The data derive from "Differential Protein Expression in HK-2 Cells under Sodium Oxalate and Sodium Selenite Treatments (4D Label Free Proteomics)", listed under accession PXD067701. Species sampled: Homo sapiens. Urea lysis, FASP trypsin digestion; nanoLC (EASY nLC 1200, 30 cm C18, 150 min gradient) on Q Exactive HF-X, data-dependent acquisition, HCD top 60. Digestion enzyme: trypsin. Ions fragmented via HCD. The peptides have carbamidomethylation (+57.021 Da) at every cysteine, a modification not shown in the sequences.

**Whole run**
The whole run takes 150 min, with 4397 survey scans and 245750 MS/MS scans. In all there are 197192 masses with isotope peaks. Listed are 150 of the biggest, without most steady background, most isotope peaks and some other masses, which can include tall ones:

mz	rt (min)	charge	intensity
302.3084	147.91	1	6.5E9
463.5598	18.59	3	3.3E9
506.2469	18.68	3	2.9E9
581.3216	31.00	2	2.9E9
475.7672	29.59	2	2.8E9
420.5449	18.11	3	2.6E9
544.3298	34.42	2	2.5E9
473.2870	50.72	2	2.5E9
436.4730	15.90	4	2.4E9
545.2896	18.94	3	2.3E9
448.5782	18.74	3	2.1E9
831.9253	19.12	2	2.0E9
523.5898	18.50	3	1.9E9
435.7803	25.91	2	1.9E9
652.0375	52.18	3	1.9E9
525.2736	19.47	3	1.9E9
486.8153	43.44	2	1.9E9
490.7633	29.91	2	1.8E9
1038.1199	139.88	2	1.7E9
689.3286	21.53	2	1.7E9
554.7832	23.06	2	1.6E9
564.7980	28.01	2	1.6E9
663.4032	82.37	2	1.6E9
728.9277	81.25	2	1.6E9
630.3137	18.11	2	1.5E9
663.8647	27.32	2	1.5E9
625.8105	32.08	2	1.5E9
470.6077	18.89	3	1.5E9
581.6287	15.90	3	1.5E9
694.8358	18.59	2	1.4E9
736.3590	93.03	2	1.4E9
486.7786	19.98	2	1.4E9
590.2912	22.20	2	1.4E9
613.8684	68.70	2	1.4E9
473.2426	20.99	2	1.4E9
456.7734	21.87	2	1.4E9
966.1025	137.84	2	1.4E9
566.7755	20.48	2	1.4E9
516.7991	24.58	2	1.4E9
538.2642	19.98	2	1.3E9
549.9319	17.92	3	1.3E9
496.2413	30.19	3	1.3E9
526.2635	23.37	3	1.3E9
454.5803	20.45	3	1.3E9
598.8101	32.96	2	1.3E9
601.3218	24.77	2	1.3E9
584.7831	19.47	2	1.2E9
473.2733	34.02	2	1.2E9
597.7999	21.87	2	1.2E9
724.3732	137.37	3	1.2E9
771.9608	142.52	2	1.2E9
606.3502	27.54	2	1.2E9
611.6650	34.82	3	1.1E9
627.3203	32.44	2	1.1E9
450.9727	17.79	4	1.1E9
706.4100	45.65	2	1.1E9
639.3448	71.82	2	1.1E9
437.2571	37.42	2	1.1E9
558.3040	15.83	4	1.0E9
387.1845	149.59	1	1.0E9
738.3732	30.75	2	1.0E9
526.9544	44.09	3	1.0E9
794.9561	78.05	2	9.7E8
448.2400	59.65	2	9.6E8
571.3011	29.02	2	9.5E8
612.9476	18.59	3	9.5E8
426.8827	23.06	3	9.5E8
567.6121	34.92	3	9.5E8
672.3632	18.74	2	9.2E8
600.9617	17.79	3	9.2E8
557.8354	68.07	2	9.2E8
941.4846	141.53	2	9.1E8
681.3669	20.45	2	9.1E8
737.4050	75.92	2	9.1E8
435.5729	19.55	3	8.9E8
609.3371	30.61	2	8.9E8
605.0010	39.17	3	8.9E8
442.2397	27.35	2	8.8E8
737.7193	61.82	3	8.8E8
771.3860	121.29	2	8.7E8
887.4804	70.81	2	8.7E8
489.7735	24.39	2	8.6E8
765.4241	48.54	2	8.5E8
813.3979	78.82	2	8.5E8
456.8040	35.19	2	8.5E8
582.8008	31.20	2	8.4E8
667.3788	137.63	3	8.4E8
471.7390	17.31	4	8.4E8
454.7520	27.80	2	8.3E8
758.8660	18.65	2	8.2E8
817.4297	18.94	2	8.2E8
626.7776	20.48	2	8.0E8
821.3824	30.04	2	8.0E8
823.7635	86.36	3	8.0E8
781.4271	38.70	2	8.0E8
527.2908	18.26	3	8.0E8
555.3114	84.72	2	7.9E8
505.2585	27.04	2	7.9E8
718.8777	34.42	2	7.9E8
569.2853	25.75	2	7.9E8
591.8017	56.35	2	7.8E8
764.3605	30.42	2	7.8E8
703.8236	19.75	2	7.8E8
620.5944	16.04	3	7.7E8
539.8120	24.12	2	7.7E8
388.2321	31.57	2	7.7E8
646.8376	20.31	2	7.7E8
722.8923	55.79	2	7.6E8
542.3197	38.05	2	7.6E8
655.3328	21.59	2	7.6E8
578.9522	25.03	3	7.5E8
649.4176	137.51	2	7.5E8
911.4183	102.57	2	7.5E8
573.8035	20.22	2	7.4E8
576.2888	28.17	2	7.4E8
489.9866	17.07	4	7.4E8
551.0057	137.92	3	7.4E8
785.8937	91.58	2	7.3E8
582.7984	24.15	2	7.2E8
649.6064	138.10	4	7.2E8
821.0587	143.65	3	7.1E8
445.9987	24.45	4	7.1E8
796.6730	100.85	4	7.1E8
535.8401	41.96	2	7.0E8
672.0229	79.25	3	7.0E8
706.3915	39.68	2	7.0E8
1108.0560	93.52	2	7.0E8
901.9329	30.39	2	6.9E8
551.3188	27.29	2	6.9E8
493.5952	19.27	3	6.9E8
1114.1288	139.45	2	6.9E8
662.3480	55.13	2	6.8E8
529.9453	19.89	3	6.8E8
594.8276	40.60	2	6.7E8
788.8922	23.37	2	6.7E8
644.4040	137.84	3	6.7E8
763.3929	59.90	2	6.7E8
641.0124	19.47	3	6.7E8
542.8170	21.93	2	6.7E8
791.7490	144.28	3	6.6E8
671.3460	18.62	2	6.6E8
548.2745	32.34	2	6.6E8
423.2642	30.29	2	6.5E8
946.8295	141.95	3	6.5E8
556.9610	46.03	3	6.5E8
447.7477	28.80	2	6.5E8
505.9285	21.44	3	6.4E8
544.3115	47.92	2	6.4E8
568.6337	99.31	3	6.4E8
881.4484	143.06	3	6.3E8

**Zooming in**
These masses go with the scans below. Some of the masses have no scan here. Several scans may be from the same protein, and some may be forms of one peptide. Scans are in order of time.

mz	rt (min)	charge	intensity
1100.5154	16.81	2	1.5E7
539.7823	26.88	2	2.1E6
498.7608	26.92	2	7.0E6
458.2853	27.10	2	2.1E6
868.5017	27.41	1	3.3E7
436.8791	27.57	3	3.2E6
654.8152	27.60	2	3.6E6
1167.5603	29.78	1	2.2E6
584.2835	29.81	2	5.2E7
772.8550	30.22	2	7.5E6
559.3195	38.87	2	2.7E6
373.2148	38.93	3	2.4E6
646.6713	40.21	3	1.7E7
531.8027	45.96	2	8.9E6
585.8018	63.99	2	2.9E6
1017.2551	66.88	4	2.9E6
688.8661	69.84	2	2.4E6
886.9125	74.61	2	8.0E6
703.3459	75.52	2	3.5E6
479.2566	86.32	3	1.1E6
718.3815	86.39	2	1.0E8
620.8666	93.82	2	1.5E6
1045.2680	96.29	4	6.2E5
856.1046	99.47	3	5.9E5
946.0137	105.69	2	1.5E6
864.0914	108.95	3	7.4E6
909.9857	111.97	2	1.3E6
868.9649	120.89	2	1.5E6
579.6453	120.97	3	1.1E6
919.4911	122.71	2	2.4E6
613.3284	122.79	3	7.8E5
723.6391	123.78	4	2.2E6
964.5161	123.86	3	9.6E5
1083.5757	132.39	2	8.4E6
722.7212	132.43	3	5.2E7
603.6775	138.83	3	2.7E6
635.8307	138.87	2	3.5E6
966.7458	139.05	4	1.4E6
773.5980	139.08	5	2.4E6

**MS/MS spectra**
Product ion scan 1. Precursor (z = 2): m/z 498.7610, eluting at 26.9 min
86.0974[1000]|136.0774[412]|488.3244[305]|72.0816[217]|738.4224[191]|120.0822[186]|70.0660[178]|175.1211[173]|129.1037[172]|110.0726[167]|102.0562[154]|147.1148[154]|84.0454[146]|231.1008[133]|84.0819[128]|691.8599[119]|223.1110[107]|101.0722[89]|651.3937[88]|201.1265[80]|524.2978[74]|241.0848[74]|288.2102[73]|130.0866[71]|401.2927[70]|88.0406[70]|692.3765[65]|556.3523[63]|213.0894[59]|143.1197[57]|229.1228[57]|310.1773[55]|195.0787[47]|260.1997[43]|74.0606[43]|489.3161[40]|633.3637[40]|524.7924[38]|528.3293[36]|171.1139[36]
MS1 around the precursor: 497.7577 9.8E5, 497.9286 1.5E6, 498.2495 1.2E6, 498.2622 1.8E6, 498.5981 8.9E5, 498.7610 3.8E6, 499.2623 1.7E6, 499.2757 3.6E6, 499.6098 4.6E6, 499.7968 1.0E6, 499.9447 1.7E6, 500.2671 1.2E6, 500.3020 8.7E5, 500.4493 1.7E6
Ion assignments:
175.12: y1 +R
288.21: y2 +L
401.29: y3 +L
488.32: y4 +S
651.39: y5 +Y
738.42: y6 +S
241.08: b2-H2O
102.06: a1
231.10: a2
201.13: int(SL)
84.05: imm(E-H2O)
86.10: imm(L/I)
136.08: imm(Y)
Shortlist:
  EESYSLLR	almost certain, 99%
Source protein: Translocon-associated protein subunit delta (SSR4, P51571)

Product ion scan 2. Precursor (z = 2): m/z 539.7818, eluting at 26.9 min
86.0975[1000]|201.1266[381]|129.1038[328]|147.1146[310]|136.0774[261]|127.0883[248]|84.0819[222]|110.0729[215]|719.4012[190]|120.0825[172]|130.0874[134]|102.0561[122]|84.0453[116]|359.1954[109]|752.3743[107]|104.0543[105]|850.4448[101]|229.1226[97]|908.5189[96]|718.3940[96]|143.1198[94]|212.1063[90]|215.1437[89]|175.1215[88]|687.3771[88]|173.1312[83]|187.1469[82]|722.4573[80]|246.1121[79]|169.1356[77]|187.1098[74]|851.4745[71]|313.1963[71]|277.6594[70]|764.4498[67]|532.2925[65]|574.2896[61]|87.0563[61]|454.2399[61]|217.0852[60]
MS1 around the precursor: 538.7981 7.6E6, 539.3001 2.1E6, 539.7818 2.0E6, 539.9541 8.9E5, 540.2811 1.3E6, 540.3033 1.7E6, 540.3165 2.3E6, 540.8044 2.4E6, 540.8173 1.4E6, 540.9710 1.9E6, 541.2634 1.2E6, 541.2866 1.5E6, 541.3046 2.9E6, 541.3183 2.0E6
Ion assignments:
147.11: y1 +K
359.20: y3 +PD
574.29: y5 +NT
687.38: y6 +L
850.44: y7 +Y
229.12: b2 +DL
129.10: y1-H2O
130.09: y1-NH3
201.13: a2
84.08: imm(K-NH3)
86.10: imm(L/I)
87.06: imm(N)
136.08: imm(Y)
Shortlist:
  DLYLNTPDK	almost certain, 99%
Source protein: Ankyrin repeat and LEM domain-containing protein 2 (ANKLE2, Q86XL3)

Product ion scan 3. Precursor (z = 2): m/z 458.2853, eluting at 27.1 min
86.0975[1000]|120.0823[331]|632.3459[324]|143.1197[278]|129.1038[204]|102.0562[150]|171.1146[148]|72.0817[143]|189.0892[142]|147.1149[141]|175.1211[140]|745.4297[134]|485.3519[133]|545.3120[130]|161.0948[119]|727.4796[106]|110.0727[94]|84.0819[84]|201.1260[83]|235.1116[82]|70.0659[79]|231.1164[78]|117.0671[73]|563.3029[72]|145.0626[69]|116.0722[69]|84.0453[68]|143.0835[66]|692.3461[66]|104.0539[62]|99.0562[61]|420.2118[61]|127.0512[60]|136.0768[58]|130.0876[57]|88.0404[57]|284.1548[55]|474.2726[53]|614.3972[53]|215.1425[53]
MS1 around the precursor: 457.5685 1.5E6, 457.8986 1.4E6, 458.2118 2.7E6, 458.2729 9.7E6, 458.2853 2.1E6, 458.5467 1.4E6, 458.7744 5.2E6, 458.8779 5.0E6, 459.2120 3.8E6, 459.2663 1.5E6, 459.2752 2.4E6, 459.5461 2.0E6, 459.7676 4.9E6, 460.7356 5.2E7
Ion assignments:
147.11: y1 +K
485.35: y4 +PLK
614.40: y5 +E
727.48: y6 +I
189.09: b2 +ST
129.10: y1-H2O
130.09: y1-NH3
161.09: a2
70.07: imm(P)
84.05: imm(E-H2O)
84.08: imm(K-NH3)
86.10: imm(L/I)
102.06: imm(E)
Shortlist:
  STIEPLKK	about even, 50%
  STLEPLKK	about even, 50%
Source protein: Acidic leucine-rich nuclear phosphoprotein 32 family member A (ANP32A, P39687) (or a close relative)

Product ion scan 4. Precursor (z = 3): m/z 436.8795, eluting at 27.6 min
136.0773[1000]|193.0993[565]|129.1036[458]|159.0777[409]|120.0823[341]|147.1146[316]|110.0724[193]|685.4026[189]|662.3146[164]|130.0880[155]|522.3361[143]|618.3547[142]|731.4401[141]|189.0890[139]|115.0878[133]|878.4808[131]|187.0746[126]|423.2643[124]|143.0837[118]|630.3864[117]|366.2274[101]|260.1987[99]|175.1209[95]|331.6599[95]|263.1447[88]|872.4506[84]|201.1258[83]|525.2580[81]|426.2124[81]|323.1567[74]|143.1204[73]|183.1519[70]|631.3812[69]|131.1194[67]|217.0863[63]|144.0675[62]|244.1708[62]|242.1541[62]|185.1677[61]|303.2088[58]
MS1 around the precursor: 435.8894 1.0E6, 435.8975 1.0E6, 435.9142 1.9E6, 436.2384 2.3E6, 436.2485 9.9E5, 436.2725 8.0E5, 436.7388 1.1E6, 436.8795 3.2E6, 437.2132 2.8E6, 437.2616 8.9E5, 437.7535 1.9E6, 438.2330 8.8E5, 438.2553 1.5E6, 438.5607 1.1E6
Ion assignments:
147.11: y1 +K
525.26: y4 +FAC
662.31: y5 +H
331.66: y5 2+
872.45: y7 +PL
129.10: y1-H2O
130.09: y1-NH3
193.10: a2
189.09: int(DT-CO)
217.09: int(DT)
110.07: imm(H)
120.08: imm(F)
136.08: imm(Y)
Shortlist:
  GYDTPLHFACK	more likely than not, 80%
Source protein: Ankyrin repeat and LEM domain-containing protein 2 (ANKLE2, Q86XL3), if the peptide is right

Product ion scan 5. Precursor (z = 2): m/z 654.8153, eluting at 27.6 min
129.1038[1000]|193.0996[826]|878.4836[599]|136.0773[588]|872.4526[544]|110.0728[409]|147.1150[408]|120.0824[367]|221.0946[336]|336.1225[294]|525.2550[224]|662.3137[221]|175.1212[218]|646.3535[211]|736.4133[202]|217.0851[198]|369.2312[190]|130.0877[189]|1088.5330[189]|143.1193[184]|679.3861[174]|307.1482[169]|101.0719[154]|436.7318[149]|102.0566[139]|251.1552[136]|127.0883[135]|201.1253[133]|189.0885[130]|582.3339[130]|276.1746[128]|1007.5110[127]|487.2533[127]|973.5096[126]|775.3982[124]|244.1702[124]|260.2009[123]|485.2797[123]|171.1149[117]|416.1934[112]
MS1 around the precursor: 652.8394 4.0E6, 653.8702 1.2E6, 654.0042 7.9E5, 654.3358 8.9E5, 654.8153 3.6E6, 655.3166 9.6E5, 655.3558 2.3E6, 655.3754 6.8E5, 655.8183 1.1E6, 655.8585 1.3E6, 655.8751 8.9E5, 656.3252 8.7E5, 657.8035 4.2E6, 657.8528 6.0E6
Ion assignments:
147.12: y1 +K
307.15: y2 +C
525.26: y4 +FA
662.31: y5 +H
775.40: y6 +L
872.45: y7 +P
436.73: y7 2+
973.51: y8 +T
487.25: y8 2+
1088.53: y9 +D
221.09: b2 +GY
336.12: b3 +D
129.10: y1-H2O
130.09: y1-NH3
193.10: a2
189.09: int(DT-CO)
217.09: int(DT)
251.16: int(LH)
110.07: imm(H)
120.08: imm(F)
136.08: imm(Y)
Shortlist:
  GYDTPLHFACK	almost certain, 99%
Source protein: Ankyrin repeat and LEM domain-containing protein 2 (ANKLE2, Q86XL3)

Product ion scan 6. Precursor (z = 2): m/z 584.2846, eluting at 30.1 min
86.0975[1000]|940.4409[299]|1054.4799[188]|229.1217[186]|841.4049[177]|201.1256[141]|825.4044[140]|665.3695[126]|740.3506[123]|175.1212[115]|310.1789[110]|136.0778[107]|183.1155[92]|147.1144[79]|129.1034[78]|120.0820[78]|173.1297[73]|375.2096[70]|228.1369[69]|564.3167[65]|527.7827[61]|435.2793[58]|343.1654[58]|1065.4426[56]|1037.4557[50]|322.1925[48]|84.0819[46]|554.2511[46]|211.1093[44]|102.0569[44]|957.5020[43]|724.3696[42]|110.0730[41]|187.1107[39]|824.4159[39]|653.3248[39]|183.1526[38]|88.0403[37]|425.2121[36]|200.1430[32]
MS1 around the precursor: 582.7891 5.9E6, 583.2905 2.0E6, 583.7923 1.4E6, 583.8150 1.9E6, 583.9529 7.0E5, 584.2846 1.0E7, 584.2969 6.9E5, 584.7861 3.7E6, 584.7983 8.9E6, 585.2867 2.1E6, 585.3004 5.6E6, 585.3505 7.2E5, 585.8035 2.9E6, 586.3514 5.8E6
Ion assignments:
175.12: y1 +R
322.19: y2 +F
435.28: y3 +L
564.32: y4 +E
665.37: y5 +T
825.40: y6 +C
940.44: y7 +D
1054.48: y8 +N
228.14: b2 +IN
343.17: b3 +D
1037.46: y8-NH3
211.11: b2-NH3
200.14: a2
86.10: imm(L/I)
88.04: imm(D)
102.06: imm(E)
120.08: imm(F)
Shortlist:
  INDCTELFR	almost certain, 99%
Source protein: E3 UFM1-protein ligase 1 (UFL1, O94874)

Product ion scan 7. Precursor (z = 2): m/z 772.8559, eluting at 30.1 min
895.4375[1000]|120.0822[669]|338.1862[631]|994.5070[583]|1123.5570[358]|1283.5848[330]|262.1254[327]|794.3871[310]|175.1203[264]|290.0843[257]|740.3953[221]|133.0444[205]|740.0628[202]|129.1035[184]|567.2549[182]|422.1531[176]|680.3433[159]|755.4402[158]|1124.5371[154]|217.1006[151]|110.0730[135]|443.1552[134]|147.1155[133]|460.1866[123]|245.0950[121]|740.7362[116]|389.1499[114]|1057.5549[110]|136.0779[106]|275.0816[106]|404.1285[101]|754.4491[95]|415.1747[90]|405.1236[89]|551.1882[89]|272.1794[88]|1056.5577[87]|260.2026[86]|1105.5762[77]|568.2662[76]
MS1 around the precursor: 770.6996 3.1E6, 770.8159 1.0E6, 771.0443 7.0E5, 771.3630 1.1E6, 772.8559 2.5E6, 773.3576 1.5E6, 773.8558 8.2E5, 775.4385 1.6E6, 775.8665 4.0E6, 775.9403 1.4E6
Ion assignments:
175.12: y1 +R
338.19: y2 +Y
567.25: y4 +ND
680.34: y5 +L
794.39: y6 +N
895.44: y7 +T
994.51: y8 +V
1123.56: y9 +E
1283.58: y10 +C
422.15: b3 +FNC
245.10: b2-NH3
405.12: b3-NH3
275.08: int(NC)
290.08: int(CE)
389.15: int(CEV)
404.13: int(NCE)
120.08: imm(F)
133.04: imm(C(cam))
136.08: imm(Y)
Shortlist:
  FNCEVTNLNDYR	almost certain, 99%
Source protein: Acidic leucine-rich nuclear phosphoprotein 32 family member A (ANP32A, P39687) (or a close relative)

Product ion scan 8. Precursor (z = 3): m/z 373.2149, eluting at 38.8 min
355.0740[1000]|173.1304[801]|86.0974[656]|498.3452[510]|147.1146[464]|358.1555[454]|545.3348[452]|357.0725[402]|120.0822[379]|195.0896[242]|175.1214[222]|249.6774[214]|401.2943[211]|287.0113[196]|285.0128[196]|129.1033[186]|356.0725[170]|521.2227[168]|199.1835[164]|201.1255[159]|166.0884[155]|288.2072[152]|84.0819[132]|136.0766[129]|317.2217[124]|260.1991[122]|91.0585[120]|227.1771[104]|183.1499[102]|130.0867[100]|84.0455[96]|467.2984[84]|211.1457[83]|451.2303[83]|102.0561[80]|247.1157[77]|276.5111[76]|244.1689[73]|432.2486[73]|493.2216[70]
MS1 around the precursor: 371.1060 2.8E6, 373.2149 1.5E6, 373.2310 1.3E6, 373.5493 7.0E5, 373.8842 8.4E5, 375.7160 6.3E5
Ion assignments:
175.12: y1 +R
288.21: y2 +L
401.29: y3 +L
498.35: y4 +P
249.68: y4 2+
195.09: b2 +GH
358.16: b3 +Y
521.22: b4 +Y
86.10: imm(L/I)
136.08: imm(Y)
Shortlist:
  GHYYVPLLR	almost certain, 99%
Source protein: Ankyrin repeat and LEM domain-containing protein 2 (ANKLE2, Q86XL3)

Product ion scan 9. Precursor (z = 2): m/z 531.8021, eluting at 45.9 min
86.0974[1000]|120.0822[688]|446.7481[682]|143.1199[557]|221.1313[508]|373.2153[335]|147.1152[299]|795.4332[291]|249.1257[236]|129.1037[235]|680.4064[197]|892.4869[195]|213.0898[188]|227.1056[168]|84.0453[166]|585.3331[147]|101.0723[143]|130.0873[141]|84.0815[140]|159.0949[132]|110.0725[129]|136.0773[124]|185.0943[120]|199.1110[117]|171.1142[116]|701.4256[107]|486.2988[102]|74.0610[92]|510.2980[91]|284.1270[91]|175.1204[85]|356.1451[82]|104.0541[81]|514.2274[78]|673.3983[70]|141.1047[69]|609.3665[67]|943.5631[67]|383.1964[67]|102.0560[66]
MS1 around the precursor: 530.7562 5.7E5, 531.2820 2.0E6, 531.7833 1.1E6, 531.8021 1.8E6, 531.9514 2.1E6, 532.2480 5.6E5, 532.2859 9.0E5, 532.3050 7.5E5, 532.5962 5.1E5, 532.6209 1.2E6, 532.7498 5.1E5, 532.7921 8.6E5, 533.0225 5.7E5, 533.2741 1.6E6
Ion assignments:
147.12: y1 +K
510.30: y4 +SYI
609.37: y5 +V
680.41: y6 +A
795.43: y7 +D
892.49: y8 +P
446.75: y8 2+
171.11: b2 +GI
383.20: b4 +PD
129.10: y1-H2O
130.09: y1-NH3
143.12: a2
185.09: int(PD-CO)
213.09: int(PD)
284.13: int(PDA)
84.08: imm(K-NH3)
86.10: imm(L/I)
136.08: imm(Y)
Shortlist:
  GIPDAVSYIK	almost certain, 99%
Source protein: E3 UFM1-protein ligase 1 (UFL1, O94874)

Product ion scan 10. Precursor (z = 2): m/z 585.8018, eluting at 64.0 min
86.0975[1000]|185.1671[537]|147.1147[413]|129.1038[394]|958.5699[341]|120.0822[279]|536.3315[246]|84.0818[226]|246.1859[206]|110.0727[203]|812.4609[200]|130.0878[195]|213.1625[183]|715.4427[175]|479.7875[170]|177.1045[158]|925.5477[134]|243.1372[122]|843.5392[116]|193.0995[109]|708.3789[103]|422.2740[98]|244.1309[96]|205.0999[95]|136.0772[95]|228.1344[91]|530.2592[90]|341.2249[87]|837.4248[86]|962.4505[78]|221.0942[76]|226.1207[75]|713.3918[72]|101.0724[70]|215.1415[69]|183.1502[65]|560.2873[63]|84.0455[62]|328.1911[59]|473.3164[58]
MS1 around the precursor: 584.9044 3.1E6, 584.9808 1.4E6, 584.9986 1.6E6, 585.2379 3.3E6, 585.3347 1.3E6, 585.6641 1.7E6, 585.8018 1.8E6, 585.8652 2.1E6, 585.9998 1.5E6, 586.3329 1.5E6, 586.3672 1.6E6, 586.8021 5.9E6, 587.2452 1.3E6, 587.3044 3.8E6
Ion assignments:
708.38: y6
837.42: y7 +E
221.09: b2 +GY
193.10: a2
84.05: imm(E-H2O)
86.10: imm(L/I)
120.08: imm(F)
136.08: imm(Y)
Shortlist:
  GYLEFDALSR	about even, 45%
Source protein: E3 UFM1-protein ligase 1 (UFL1, O94874), if the peptide is right

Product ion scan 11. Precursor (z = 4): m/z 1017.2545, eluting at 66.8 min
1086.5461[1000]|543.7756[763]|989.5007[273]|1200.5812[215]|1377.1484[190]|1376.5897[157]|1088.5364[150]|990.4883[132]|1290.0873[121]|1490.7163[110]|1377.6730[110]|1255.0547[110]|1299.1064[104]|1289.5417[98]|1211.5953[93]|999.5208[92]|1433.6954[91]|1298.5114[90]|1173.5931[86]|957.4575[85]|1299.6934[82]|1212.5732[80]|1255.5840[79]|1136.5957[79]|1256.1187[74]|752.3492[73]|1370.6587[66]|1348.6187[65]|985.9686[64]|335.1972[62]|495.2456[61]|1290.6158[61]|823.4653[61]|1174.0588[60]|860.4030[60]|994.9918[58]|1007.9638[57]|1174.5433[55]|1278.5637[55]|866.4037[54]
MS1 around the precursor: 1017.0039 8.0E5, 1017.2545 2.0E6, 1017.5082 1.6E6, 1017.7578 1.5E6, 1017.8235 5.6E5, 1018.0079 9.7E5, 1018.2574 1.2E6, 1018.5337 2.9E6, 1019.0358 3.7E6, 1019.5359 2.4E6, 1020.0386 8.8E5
Ion assignments:
335.20: y3 +TSK
989.50: y9
495.25: y9 2+
1086.55: y10 +P
543.78: y10 2+
1200.58: y11 +N
1370.66: y13 +GL
823.47: b8
1136.60: b11 +PTD
1174.06: b22 2+
1255.58: b23 2+ +Y
1299.11: b24 2+ +S
866.40: b24 3+
1348.62: b25 2+ +V
1377.15: b26 2+ +G
1433.70: b27 2+ +L
1490.72: b28 2+ +N
1255.05: y23-NH3 2+
1290.09: b24-H2O 2+
Shortlist:
  ILKPAEGNPTDQ(deam)AGFSEDRDFGYSVGLNPPEEEAVTSK	less likely, 35%
Source protein: Ankyrin repeat and LEM domain-containing protein 2 (ANKLE2, Q86XL3), if the peptide is right

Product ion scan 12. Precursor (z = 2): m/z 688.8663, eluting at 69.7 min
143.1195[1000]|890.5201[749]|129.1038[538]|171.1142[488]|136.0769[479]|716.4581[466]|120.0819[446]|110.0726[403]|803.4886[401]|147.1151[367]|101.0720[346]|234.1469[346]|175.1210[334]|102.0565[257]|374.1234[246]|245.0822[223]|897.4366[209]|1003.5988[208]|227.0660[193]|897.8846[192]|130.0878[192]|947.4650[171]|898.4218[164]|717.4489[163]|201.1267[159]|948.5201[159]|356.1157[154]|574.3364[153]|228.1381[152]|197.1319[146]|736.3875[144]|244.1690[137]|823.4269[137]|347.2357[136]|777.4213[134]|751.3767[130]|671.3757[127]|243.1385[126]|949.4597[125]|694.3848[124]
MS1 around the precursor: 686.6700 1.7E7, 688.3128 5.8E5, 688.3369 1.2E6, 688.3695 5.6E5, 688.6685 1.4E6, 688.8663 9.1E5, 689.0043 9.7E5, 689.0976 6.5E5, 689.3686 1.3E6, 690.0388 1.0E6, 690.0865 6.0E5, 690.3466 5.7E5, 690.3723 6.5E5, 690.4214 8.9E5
Ion assignments:
175.12: y1 +R
716.46: y6
803.49: y7 +S
890.52: y8 +S
1003.60: y9 +L
245.08: b2 +ED
374.12: b3 +E
227.07: b2-H2O
356.12: b3-H2O
102.06: a1
120.08: imm(F)
Shortlist:
  EDELSSPVVVFR	highly likely, 90%
Source protein: Pyridoxal-dependent decarboxylase domain-containing protein 1 (PDXDC1, Q6P996) (or a close relative)

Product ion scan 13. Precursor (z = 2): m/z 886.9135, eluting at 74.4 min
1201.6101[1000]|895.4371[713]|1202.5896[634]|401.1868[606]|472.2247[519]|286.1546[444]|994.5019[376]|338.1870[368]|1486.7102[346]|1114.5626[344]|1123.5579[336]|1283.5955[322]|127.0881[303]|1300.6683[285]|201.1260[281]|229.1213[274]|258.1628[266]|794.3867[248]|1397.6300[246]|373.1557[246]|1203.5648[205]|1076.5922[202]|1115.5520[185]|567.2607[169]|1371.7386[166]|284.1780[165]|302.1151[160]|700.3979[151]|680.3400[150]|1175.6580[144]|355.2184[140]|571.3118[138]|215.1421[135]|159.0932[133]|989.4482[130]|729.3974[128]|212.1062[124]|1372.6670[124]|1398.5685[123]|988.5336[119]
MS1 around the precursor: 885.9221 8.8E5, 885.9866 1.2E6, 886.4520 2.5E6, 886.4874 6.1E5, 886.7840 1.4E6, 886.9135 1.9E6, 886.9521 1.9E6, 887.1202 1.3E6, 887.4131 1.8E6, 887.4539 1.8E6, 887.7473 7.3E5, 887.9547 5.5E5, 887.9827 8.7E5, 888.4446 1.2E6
Compared with scan 7, this peptide measures about 228.12 Da heavier. Shared peaks include scan 7's y2, y4, y5, y6, y7, y8, y9 and y10.
Ion assignments:
338.19: y2 +YR
567.26: y4 +ND
680.34: y5 +L
794.39: y6 +N
895.44: y7 +T
994.50: y8 +V
1123.56: y9 +E
1283.60: y10 +C
1397.63: y11 +N
229.12: b2 +DL
472.22: b4-H2O
201.13: a2
Shortlist:
  DLFNCEVTNLNDYR	almost certain, 99%
Source protein: Acidic leucine-rich nuclear phosphoprotein 32 family member A (ANP32A, P39687) (or a close relative)

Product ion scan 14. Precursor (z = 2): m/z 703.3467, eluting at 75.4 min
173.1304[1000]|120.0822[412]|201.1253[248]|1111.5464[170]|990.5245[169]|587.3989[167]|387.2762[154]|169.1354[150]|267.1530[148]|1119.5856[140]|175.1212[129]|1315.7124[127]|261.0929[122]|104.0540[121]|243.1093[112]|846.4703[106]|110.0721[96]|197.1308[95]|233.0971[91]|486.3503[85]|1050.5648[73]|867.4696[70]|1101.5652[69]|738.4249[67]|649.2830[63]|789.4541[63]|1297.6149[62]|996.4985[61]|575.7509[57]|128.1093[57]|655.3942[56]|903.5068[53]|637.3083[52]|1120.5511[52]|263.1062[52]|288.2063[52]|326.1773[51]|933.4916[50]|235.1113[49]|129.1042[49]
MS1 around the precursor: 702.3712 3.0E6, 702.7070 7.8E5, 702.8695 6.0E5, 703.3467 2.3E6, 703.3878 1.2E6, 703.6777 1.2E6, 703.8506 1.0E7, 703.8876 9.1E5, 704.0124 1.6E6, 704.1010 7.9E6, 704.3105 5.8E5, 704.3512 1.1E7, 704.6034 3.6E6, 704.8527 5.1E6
Against scan 1, this peptide measures about 409.17 Da heavier. Recurring here: that scan's y1, y2 and y6.
Ion assignments:
175.12: y1 +R
288.21: y2 +L
738.42: y6
867.47: y7 +E
1111.55: y9 +DE
267.15: a2
120.08: imm(F)
Shortlist:
  FFDEESYSLLR	almost certain, 99%
Source protein: Translocon-associated protein subunit delta (SSR4, P51571)
Likely also present: SIMEECGGVHIHFPVEGSGSDTVVIR, 4+, precursor 703.85. Ions: b2 201.13, y3 387.28, y4 486.35, y5 587.40, y7 789.45, y11 1119.59

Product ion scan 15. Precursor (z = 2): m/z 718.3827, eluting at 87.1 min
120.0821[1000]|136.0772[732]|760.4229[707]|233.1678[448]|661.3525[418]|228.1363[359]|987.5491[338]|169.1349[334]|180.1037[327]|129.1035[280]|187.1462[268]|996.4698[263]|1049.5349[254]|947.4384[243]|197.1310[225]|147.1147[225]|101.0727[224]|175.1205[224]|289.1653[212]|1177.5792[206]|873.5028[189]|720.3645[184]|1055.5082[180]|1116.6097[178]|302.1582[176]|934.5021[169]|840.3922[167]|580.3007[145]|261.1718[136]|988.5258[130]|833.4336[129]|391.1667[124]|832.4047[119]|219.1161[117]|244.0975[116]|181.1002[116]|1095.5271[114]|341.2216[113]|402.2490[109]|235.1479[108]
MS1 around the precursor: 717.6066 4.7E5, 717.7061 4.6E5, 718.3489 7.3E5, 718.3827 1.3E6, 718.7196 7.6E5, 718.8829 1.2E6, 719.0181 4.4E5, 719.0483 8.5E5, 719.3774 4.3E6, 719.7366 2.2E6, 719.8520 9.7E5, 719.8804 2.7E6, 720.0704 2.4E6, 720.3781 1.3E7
Ion assignments:
175.12: y1 +R
289.17: y2 +N
402.25: y3 +L
661.35: y5 +CV
760.42: y6 +V
873.50: y7 +I
987.55: y8 +N
1116.61: y9 +E
302.16: b3-H2O
391.17: int(FEN)
120.08: imm(F)
Shortlist:
  ATFENIVCVLNR	almost certain, 99%
Source protein: TNF receptor-associated factor 2 (TRAF2, Q12933)

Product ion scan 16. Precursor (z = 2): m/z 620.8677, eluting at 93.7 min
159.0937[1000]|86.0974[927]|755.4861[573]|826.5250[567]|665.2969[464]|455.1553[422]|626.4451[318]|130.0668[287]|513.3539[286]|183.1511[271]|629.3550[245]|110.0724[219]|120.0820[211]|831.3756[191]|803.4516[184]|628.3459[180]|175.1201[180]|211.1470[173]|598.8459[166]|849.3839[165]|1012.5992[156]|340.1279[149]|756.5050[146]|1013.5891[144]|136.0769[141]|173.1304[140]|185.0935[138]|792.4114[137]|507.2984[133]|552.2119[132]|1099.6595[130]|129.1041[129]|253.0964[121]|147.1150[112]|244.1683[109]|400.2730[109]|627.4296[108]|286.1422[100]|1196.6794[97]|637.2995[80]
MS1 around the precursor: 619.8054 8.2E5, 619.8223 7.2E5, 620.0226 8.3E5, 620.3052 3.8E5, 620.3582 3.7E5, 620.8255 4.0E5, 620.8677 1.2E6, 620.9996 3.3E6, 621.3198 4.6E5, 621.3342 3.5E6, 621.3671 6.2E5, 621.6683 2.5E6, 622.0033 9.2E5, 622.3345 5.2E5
Ion assignments:
147.12: y1 +K
803.45: y7
1013.59: y9 +PI
507.30: y9 2+
86.10: imm(L/I)
Shortlist:
  GGLPIIANMINK	about even, 40%
Source protein: Armadillo repeat-containing X-linked protein 2 (ARMCX2, Q7L311), if the peptide is right

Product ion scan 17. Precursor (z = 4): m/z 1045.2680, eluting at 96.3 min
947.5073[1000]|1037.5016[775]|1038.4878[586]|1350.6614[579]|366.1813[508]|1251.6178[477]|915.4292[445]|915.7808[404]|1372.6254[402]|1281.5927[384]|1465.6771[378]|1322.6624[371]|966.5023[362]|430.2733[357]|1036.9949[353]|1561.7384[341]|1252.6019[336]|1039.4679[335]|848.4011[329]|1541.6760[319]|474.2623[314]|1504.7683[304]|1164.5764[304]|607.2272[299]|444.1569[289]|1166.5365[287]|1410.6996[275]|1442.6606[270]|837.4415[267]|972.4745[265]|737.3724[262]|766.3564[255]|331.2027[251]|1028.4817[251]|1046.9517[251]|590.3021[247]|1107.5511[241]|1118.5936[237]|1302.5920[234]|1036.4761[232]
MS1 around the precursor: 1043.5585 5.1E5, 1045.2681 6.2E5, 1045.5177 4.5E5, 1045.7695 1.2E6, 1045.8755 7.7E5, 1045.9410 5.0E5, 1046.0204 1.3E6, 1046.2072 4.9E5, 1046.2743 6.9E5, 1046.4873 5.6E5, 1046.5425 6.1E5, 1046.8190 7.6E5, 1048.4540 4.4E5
Ion assignments:
430.27: y4
590.30: y5 +C
737.37: y6 +F
947.51: y8 +PL
474.26: y8 2+
1107.55: y9 +C
1164.58: y10 +G
1251.62: y11 +S
1322.66: y12 +A
1038.49: y28 3+
366.18: b3 +EHV
1036.99: b18 2+
1028.48: b18-NH3 2+
1037.50: b18 2+ isotope
Shortlist:
  EHVIDAFRPDVTSSSFQRPVNDMNIASGCPLFCPVSK	highly likely, 90%
Source protein: TNF receptor-associated factor 2 (TRAF2, Q12933)

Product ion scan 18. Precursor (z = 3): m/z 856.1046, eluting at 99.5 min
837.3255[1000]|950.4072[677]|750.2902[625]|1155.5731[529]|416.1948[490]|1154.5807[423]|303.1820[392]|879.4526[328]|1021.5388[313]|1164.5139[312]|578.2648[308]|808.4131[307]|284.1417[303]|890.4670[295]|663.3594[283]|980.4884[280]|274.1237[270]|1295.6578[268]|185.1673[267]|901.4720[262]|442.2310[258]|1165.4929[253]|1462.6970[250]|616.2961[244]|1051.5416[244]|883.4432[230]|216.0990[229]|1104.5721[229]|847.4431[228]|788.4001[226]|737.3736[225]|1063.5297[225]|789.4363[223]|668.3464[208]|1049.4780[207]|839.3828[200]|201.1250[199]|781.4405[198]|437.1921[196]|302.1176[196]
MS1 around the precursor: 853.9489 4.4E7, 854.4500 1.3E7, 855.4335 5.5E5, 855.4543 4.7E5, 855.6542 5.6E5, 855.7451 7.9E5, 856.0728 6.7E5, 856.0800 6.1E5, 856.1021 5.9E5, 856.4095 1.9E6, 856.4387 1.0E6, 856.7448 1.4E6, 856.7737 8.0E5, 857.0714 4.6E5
Ion assignments:
789.44: y7
890.47: y8 +T
1462.70: y14
442.23: b5
1104.57: b13
Shortlist:
  SGTPVPPPSAAAAPASGEMTMDALLAR	about even, 60%
Source protein: Ankyrin repeat and LEM domain-containing protein 2 (ANKLE2, Q86XL3), if the peptide is right

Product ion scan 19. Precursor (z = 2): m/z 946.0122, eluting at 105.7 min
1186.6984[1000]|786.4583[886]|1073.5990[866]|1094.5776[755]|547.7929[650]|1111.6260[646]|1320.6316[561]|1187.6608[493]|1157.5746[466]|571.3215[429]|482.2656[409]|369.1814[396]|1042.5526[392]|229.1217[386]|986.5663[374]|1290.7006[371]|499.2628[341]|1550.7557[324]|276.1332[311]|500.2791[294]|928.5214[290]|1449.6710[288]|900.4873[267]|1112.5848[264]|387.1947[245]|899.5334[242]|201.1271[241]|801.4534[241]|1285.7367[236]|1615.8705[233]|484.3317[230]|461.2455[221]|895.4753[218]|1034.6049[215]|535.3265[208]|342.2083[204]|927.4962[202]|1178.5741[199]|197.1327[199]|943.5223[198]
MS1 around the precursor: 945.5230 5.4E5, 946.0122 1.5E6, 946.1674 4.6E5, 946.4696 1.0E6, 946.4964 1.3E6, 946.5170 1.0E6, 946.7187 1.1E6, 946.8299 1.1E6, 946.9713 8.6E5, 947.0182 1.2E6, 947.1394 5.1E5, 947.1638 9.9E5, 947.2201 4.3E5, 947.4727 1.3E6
Ion assignments:
786.46: y7
899.53: y8 +L
986.57: y9 +S
1073.60: y10 +S
1186.70: y11 +L
1285.74: y12 +V
1615.87: y15 +ENS
276.13: b2 +FQ
Shortlist:
  FQENSVLSSLPLNSLSR	highly likely, 90%
Source protein: Renin receptor (ATP6AP2, O75787)

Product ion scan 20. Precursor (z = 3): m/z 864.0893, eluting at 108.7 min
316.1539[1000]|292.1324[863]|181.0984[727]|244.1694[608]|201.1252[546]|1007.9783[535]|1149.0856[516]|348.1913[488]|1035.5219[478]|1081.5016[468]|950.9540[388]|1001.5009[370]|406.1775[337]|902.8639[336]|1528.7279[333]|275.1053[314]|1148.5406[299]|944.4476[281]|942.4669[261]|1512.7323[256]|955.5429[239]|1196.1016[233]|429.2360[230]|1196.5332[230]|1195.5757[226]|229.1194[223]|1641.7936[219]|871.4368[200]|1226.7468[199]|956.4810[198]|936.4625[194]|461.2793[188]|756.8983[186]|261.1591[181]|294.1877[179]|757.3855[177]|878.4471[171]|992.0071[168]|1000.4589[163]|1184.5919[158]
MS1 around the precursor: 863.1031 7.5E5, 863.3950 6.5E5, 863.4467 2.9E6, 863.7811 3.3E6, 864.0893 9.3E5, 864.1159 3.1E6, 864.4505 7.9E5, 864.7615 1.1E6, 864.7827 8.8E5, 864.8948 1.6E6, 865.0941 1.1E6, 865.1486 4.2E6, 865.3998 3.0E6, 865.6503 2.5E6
Ion assignments:
294.19: y2 +FK
1184.59: y9
1512.73: y12 +TNL
950.95: y15 2+ +CEV
1007.98: y16 2+ +N
1081.50: y17 2+ +F
1195.58: y19 2+ +DL
201.13: b2 +SL
316.15: b3 +D
429.24: b4 +L
Shortlist:
  SLDLFNCEVTNLNDYRENVFK	highly likely, 90%
Source protein: Acidic leucine-rich nuclear phosphoprotein 32 family member A (ANP32A, P39687)

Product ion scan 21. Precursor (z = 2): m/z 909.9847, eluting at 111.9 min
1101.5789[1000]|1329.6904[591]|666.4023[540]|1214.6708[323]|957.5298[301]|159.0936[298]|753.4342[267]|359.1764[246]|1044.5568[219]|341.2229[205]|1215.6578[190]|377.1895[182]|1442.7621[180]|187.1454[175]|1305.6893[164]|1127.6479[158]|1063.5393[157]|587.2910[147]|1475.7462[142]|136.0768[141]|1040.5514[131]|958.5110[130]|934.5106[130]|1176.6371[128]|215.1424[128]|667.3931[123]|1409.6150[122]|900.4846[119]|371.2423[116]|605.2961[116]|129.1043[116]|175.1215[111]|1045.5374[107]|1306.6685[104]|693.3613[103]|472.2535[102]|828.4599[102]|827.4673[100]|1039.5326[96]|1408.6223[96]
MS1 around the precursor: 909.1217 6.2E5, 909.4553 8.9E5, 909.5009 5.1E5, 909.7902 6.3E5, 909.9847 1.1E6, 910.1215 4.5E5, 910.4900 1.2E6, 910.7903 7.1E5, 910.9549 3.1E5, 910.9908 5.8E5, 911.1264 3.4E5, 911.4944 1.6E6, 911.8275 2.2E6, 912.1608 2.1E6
Ion assignments:
175.12: y1 +R
371.24: y3 +PV
666.40: y6 +PPT
753.43: y7 +S
900.48: y8 +F
957.53: y9 +G
1044.56: y10 +S
1101.58: y11 +G
1214.67: y12 +L
1329.69: y13 +D
1442.76: y14 +I
377.19: b4
605.30: b6 +ID
359.18: b4-H2O
472.25: b5-H2O
587.29: b6-H2O
Shortlist:
  AGFTIDLGSGFSPPTPVR	almost certain, 99%
Source protein: Armadillo repeat-containing X-linked protein 2 (ARMCX2, Q7L311)
Likely also present: TLQGLEIELQSQLSMK, 2+, precursor 909.50. Ions: b2 215.14, y6 693.36, y8 934.51, y10 1176.64, y11 1305.69

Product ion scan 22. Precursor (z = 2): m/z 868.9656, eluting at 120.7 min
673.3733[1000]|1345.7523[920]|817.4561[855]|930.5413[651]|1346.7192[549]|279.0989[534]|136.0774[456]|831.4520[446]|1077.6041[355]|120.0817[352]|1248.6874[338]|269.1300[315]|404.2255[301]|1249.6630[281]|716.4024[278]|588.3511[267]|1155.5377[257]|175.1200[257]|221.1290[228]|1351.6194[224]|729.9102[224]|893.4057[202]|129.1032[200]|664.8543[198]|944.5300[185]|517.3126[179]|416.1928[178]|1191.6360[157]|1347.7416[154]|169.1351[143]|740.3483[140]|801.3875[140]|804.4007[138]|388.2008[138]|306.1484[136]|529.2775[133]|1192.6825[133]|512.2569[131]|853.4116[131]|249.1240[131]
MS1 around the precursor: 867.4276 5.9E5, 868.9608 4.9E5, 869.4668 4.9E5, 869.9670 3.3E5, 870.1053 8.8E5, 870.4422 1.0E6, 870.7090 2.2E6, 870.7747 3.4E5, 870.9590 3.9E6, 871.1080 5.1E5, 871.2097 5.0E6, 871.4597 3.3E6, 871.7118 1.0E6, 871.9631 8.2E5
Ion assignments:
175.12: y1 +R
404.23: y3 +TQ
517.31: y4 +L
588.35: y5 +A
716.40: y6 +Q
817.46: y7 +T
930.54: y8 +L
1077.60: y9 +F
1191.64: y10 +N
1248.69: y11 +G
673.37: y12 2+ +P
729.91: y13 2+ +L
279.10: b2 +YD
664.85: y12-NH3 2+
416.19: int(PGNF)
529.28: int(PGNFL)
120.08: imm(F)
136.08: imm(Y)
Shortlist:
  YDLPGNFLTQALTQR	almost certain, 99%
Source protein: E3 UFM1-protein ligase 1 (UFL1, O94874)

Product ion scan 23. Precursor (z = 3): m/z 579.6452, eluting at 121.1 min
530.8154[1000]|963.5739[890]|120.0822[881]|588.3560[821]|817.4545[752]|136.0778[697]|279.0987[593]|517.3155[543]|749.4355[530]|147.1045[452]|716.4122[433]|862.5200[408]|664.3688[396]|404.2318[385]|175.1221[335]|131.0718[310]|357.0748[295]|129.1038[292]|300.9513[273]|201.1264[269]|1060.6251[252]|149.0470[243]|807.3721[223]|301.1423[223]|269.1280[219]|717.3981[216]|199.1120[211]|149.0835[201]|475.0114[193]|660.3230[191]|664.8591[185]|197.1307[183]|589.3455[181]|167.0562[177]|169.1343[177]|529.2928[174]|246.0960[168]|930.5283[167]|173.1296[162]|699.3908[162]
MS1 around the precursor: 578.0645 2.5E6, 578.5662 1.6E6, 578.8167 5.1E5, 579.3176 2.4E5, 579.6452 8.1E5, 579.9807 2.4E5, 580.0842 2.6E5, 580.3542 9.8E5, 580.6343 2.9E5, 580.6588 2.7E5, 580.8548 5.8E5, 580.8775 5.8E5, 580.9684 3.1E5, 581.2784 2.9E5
Same neutral mass as scan 22, at another charge and at about the same time. Shared peaks include that scan's b2, y1, y3, y4, y5, y6, y7 and y8.
Ion assignments:
175.12: y1 +R
404.23: y3 +TQ
517.32: y4 +L
588.36: y5 +A
716.41: y6 +Q
817.45: y7 +T
930.53: y8 +L
279.10: b2 +YD
807.37: b7
699.39: y6-NH3
664.37: y12-H2O 2+
664.86: y12-NH3 2+
269.13: int(PGN)
120.08: imm(F)
136.08: imm(Y)
Shortlist:
  YDLPGNFLTQALTQR	almost certain, 99%
Source protein: E3 UFM1-protein ligase 1 (UFL1, O94874)

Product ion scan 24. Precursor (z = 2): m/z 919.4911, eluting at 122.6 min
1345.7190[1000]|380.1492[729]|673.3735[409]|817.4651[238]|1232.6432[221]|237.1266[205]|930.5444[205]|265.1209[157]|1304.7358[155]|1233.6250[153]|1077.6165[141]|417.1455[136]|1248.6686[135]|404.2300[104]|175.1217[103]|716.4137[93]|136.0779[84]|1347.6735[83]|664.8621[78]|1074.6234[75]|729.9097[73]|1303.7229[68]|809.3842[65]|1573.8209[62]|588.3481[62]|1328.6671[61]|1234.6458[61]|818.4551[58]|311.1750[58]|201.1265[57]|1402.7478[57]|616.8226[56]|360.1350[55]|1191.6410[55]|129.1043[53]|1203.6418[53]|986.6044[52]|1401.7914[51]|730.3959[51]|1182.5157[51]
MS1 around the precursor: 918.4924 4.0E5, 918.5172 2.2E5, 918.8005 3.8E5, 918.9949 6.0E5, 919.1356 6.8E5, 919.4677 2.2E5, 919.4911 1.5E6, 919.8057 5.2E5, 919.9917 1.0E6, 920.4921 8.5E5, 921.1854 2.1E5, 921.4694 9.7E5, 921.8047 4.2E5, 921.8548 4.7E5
Relative to scan 22, this peptide measures about 101.05 Da heavier. Recurring here: scan 22's y6, y7, y8, y9, y10, y11, y12 2+ and y13 2+. Moved by the same mass: that scan's b2 to 380.15 (b3 here).
Ion assignments:
175.12: y1 +R
404.23: y3 +TQ
588.35: y5 +AL
716.41: y6 +Q
817.47: y7 +T
930.54: y8 +L
1077.62: y9 +F
1191.64: y10 +N
1248.67: y11 +G
1345.72: y12 +P
673.37: y12 2+
729.91: y13 2+ +L
1573.82: y14 +D
265.12: b2 +TY
380.15: b3 +D
664.86: y12-NH3 2+
237.13: a2
136.08: imm(Y)
Shortlist:
  TYDLPGNFLTQALTQR	almost certain, 99%
Source protein: E3 UFM1-protein ligase 1 (UFL1, O94874)

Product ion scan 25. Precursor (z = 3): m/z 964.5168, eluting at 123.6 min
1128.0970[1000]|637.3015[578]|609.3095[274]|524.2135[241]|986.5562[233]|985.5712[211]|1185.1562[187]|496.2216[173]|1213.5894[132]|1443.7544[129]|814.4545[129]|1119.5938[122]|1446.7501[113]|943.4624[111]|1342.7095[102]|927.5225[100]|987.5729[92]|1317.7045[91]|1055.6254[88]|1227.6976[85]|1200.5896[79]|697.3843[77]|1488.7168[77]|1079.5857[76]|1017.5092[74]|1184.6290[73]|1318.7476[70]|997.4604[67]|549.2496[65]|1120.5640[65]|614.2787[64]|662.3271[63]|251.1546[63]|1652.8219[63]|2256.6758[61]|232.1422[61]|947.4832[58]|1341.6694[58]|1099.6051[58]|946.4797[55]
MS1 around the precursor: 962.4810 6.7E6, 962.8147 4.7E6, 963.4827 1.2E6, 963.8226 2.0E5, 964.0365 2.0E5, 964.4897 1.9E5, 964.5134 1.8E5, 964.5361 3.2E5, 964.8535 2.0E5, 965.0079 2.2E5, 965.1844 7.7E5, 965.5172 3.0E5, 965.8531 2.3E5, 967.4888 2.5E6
Ion assignments:
232.14: y2 +GR
814.45: y7
927.52: y8 +L
1055.63: y9 +K
1317.70: y11 +FD
1446.75: y12 +E
1079.59: y19 2+
1128.10: y20 2+ +P
1184.63: y21 2+ +L
524.21: b5
637.30: b6 +L
1017.51: b10
1119.59: y20-NH3 2+
Shortlist:
  GEEAHLPPVSDLTVEFDKLNLQNIGR	highly likely, 90%
Source protein: Ankyrin repeat and LEM domain-containing protein 2 (ANKLE2, Q86XL3)

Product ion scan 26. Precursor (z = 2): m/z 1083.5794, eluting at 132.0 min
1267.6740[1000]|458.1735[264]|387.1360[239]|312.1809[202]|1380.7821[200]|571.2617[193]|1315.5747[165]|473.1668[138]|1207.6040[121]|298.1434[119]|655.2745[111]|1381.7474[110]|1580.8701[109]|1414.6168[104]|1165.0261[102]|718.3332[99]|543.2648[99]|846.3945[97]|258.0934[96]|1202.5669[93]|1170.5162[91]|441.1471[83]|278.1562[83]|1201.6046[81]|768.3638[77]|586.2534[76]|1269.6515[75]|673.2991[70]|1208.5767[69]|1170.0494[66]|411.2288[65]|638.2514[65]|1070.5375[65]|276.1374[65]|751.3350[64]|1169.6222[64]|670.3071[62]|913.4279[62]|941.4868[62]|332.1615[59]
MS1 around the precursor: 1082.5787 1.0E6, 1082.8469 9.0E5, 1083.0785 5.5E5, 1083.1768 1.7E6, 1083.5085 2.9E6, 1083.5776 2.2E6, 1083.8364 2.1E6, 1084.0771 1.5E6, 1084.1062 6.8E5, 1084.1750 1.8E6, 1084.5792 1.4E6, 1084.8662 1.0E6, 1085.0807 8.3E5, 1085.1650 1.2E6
Ion assignments:
312.18: y2 +HR
1267.67: y11
1380.78: y12 +I
1580.87: y14 +SI
473.17: b4
586.25: b5 +I
655.27: b6-H2O
768.36: b7-H2O
Shortlist:
  NNEDISIIPPLFTVSVDHR	highly likely, 90%
Source protein: Translocon-associated protein subunit delta (SSR4, P51571)

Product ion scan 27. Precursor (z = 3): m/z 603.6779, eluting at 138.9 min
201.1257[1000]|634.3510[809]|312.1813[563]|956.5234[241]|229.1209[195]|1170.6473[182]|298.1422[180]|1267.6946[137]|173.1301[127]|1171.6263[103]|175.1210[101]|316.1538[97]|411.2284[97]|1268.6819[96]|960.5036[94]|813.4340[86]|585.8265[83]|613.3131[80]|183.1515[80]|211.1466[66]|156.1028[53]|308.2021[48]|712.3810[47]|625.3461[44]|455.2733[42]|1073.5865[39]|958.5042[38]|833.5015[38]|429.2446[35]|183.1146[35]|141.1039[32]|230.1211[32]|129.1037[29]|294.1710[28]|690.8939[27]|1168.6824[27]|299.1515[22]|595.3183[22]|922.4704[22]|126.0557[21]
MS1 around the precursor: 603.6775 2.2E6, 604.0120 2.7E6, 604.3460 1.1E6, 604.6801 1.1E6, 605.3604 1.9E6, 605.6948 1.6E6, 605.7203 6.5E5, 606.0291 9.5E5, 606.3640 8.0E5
Compared with scan 26, the neutral mass is about 357.13 Da lighter. The peaks in common include that scan's y2 and y11. Moved by the same mass: scan 26's b5 to 229.12 (b2 here).
Ion assignments:
175.12: y1 +R
312.18: y2 +H
613.31: y5 +SVD
712.38: y6 +V
813.43: y7 +T
960.50: y8 +F
1073.59: y9 +L
1170.65: y10 +P
585.83: y10 2+
1267.69: y11 +P
634.35: y11 2+
690.89: y12 2+ +I
229.12: b2 +DI
316.15: b3 +S
294.17: y2-H2O
625.35: y11-H2O 2+
298.14: b3-H2O
411.23: b4-H2O
201.13: a2
183.15: int(IP-CO)
211.15: int(IP)
308.20: int(IPP)
455.27: int(PPLF)
Shortlist:
  DISIIPPLFTVSVDHR	almost certain, 99%
Source protein: Translocon-associated protein subunit delta (SSR4, P51571)

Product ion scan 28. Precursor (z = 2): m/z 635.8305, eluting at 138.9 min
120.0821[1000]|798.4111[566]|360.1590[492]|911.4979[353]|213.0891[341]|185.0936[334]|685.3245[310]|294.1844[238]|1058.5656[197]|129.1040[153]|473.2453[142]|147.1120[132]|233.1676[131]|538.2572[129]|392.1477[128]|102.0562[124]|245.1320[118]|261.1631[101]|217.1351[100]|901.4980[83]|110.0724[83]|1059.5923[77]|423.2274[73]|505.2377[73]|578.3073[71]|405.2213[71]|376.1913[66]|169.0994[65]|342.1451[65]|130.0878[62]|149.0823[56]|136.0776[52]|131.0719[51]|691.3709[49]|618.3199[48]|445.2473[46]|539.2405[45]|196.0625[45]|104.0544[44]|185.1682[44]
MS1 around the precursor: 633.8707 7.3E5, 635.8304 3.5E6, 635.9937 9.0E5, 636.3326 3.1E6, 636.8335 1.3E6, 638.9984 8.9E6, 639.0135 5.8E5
Ion assignments:
147.11: y1 +K
294.18: y2 +F
423.23: y3 +E
538.26: y4 +D
685.32: y5 +F
798.41: y6 +L
911.50: y7 +L
1058.57: y8 +F
578.31: y9 2+ +P
213.09: b2 +DP
360.16: b3 +F
473.25: b4 +L
129.10: y1-H2O
130.09: y1-NH3
405.22: y3-H2O
342.15: b3-H2O
185.09: a2
445.25: a4
217.14: int(PF-CO)
233.17: int(FL-CO)
245.13: int(PF)
261.16: int(FL)
376.19: int(LFD)
392.15: int(FDE)
505.24: int(LFDE)
102.06: imm(E)
120.08: imm(F)
Shortlist:
  DPFLLFDEFK	almost certain, 99%
Source protein: Pirin (PIR, O00625)

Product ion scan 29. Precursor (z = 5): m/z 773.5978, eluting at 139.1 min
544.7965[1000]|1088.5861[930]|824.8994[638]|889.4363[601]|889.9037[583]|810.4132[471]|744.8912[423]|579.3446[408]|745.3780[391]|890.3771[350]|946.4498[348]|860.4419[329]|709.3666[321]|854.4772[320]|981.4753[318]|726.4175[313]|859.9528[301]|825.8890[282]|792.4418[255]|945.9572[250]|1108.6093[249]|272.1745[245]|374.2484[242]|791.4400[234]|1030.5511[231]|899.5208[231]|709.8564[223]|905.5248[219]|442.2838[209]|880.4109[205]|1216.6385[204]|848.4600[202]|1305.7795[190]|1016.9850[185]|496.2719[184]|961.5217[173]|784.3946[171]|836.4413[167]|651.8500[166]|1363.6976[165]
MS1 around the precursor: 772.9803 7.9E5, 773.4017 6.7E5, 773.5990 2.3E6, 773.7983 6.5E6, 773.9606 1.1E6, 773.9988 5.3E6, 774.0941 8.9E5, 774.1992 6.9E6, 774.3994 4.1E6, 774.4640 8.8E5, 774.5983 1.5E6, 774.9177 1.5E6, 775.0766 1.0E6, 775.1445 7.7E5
Ion assignments:
579.34: y5
726.42: y6 +F
854.48: y7 +Q
496.27: y8 2+ +H
1088.59: y9 +P
544.80: y9 2+
651.85: y11 2+ +VD
709.37: y12 2+ +D
744.89: y13 2+ +A
824.90: y14 2+ +C
889.44: y15 2+ +E
945.96: y16 2+ +L
981.48: y17 2+ +A
1016.99: y18 2+ +A
374.25: b3 +LFL
836.44: b7
810.41: b14 2+
859.95: b15 2+ +V
1108.61: b20 2+
880.41: y15-H2O 2+
Shortlist:
  LFLFGEEPSKLDQDVLAALECADVDPHQFPAVHR	highly likely, 90%
Source protein: Ankyrin repeat and LEM domain-containing protein 2 (ANKLE2, Q86XL3)

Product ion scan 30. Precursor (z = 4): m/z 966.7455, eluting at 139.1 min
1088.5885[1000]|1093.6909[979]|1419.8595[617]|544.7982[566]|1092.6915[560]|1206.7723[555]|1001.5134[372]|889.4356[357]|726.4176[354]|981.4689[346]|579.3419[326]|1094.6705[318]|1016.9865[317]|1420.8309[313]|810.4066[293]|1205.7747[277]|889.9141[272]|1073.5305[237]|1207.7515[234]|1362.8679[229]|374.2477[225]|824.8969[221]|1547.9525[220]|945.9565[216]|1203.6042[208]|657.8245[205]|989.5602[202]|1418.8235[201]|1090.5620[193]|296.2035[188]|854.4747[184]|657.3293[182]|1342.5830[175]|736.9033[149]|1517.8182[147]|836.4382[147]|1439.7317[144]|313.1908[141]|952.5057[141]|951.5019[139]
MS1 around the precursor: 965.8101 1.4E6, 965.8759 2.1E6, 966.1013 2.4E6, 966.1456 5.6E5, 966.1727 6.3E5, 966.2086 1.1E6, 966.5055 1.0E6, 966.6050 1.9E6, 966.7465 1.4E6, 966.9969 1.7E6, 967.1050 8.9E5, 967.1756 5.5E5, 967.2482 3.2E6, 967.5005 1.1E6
Same neutral mass as scan 29, in a different charge state and at about the same time. The peaks in common include scan 29's y6, y7, y9, y9 2+, y14 2+, y16 2+, y17 2+ and y18 2+.
Ion assignments:
579.34: y5
726.42: y6 +F
854.47: y7 +Q
1088.59: y9 +PH
544.80: y9 2+
1203.60: y10 +D
824.90: y14 2+
945.96: y16 2+ +LE
981.47: y17 2+ +A
1016.99: y18 2+ +A
1073.53: y19 2+ +L
374.25: b3 +LFL
836.44: b7
810.41: b14 2+
313.19: int(PSK)
Shortlist:
  LFLFGEEPSKLDQDVLAALECADVDPHQFPAVHR	highly likely, 90%
Source protein: Ankyrin repeat and LEM domain-containing protein 2 (ANKLE2, Q86XL3)

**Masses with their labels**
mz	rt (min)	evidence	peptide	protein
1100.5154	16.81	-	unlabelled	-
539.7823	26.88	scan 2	DLYLNTPDK	ANKLE2
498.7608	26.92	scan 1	EESYSLLR	SSR4
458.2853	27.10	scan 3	STIEPLKK (I or L uncertain)	ANP32A (or a close relative)
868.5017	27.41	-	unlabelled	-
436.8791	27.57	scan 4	GYDTPLHFACK (uncertain)	ANKLE2, if the peptide is right
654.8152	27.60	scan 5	GYDTPLHFACK	ANKLE2
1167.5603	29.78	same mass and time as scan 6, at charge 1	INDCTELFR	UFL1
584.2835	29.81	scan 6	INDCTELFR	UFL1
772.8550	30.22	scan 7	FNCEVTNLNDYR	ANP32A (or a close relative)
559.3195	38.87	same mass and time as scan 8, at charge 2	GHYYVPLLR	ANKLE2
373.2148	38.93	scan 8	GHYYVPLLR	ANKLE2
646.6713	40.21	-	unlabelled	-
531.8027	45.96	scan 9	GIPDAVSYIK	UFL1
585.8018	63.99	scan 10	GYLEFDALSR (only a guess)	UFL1, if the peptide is right
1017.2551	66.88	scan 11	ILKPAEGNPTDQ(deam)AGFSEDRDFGYSVGLNPPEEEAVTSK (only a guess)	ANKLE2, if the peptide is right
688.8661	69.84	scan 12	EDELSSPVVVFR	PDXDC1 (or a close relative)
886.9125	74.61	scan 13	DLFNCEVTNLNDYR	ANP32A (or a close relative)
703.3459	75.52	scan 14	FFDEESYSLLR	SSR4
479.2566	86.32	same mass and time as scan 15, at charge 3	ATFENIVCVLNR	TRAF2
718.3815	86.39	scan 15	ATFENIVCVLNR	TRAF2
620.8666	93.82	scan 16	GGLPIIANMINK (only a guess)	ARMCX2, if the peptide is right
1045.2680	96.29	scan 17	EHVIDAFRPDVTSSSFQRPVNDMNIASGCPLFCPVSK	TRAF2
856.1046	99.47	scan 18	SGTPVPPPSAAAAPASGEMTMDALLAR (uncertain)	ANKLE2, if the peptide is right
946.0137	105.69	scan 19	FQENSVLSSLPLNSLSR	ATP6AP2
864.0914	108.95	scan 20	SLDLFNCEVTNLNDYRENVFK	ANP32A
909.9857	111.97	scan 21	AGFTIDLGSGFSPPTPVR	ARMCX2
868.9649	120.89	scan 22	YDLPGNFLTQALTQR	UFL1
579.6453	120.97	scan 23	YDLPGNFLTQALTQR	UFL1
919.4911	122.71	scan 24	TYDLPGNFLTQALTQR	UFL1
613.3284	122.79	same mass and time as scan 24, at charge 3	TYDLPGNFLTQALTQR	UFL1
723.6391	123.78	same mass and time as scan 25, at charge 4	GEEAHLPPVSDLTVEFDKLNLQNIGR	ANKLE2
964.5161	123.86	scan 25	GEEAHLPPVSDLTVEFDKLNLQNIGR	ANKLE2
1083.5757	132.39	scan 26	NNEDISIIPPLFTVSVDHR	SSR4
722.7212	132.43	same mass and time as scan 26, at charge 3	NNEDISIIPPLFTVSVDHR	SSR4
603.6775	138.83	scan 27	DISIIPPLFTVSVDHR	SSR4
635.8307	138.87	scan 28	DPFLLFDEFK	PIR
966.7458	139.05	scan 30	LFLFGEEPSKLDQDVLAALECADVDPHQFPAVHR	ANKLE2
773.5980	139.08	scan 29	LFLFGEEPSKLDQDVLAALECADVDPHQFPAVHR	ANKLE2

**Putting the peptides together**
- Scans 1, 14, 26 and 27: 4 peptides of Translocon-associated protein subunit delta (SSR4, P51571). These scans cover residues 106-116 and 121-139 of its 173 residues.
- Scans 2, 5, 8, 25, 29 and 30: 5 peptides of Ankyrin repeat and LEM domain-containing protein 2 (ANKLE2, Q86XL3). These scans cover residues 401-409, 411-421, 474-482, 721-746 and 824-857 of its 938 residues. Scans 4, 11 and 18 may belong here too.
- Scans 3, 7, 13 and 20: 4 peptides of Acidic leucine-rich nuclear phosphoprotein 32 family member A (ANP32A, P39687). These scans cover residues 104-111 and 117-137 of its 249 residues. 3 of the peptides could also come from a close relative.
- Scans 6, 9, 22, 23 and 24: 4 peptides of E3 UFM1-protein ligase 1 (UFL1, O94874). These scans cover residues 145-160, 276-285 and 369-377 of its 794 residues. Scan 10 may belong here too.
- Scans 15 and 17: 2 peptides of TNF receptor-associated factor 2 (TRAF2, Q12933). These scans cover residues 280-291 and 441-477 of its 501 residues.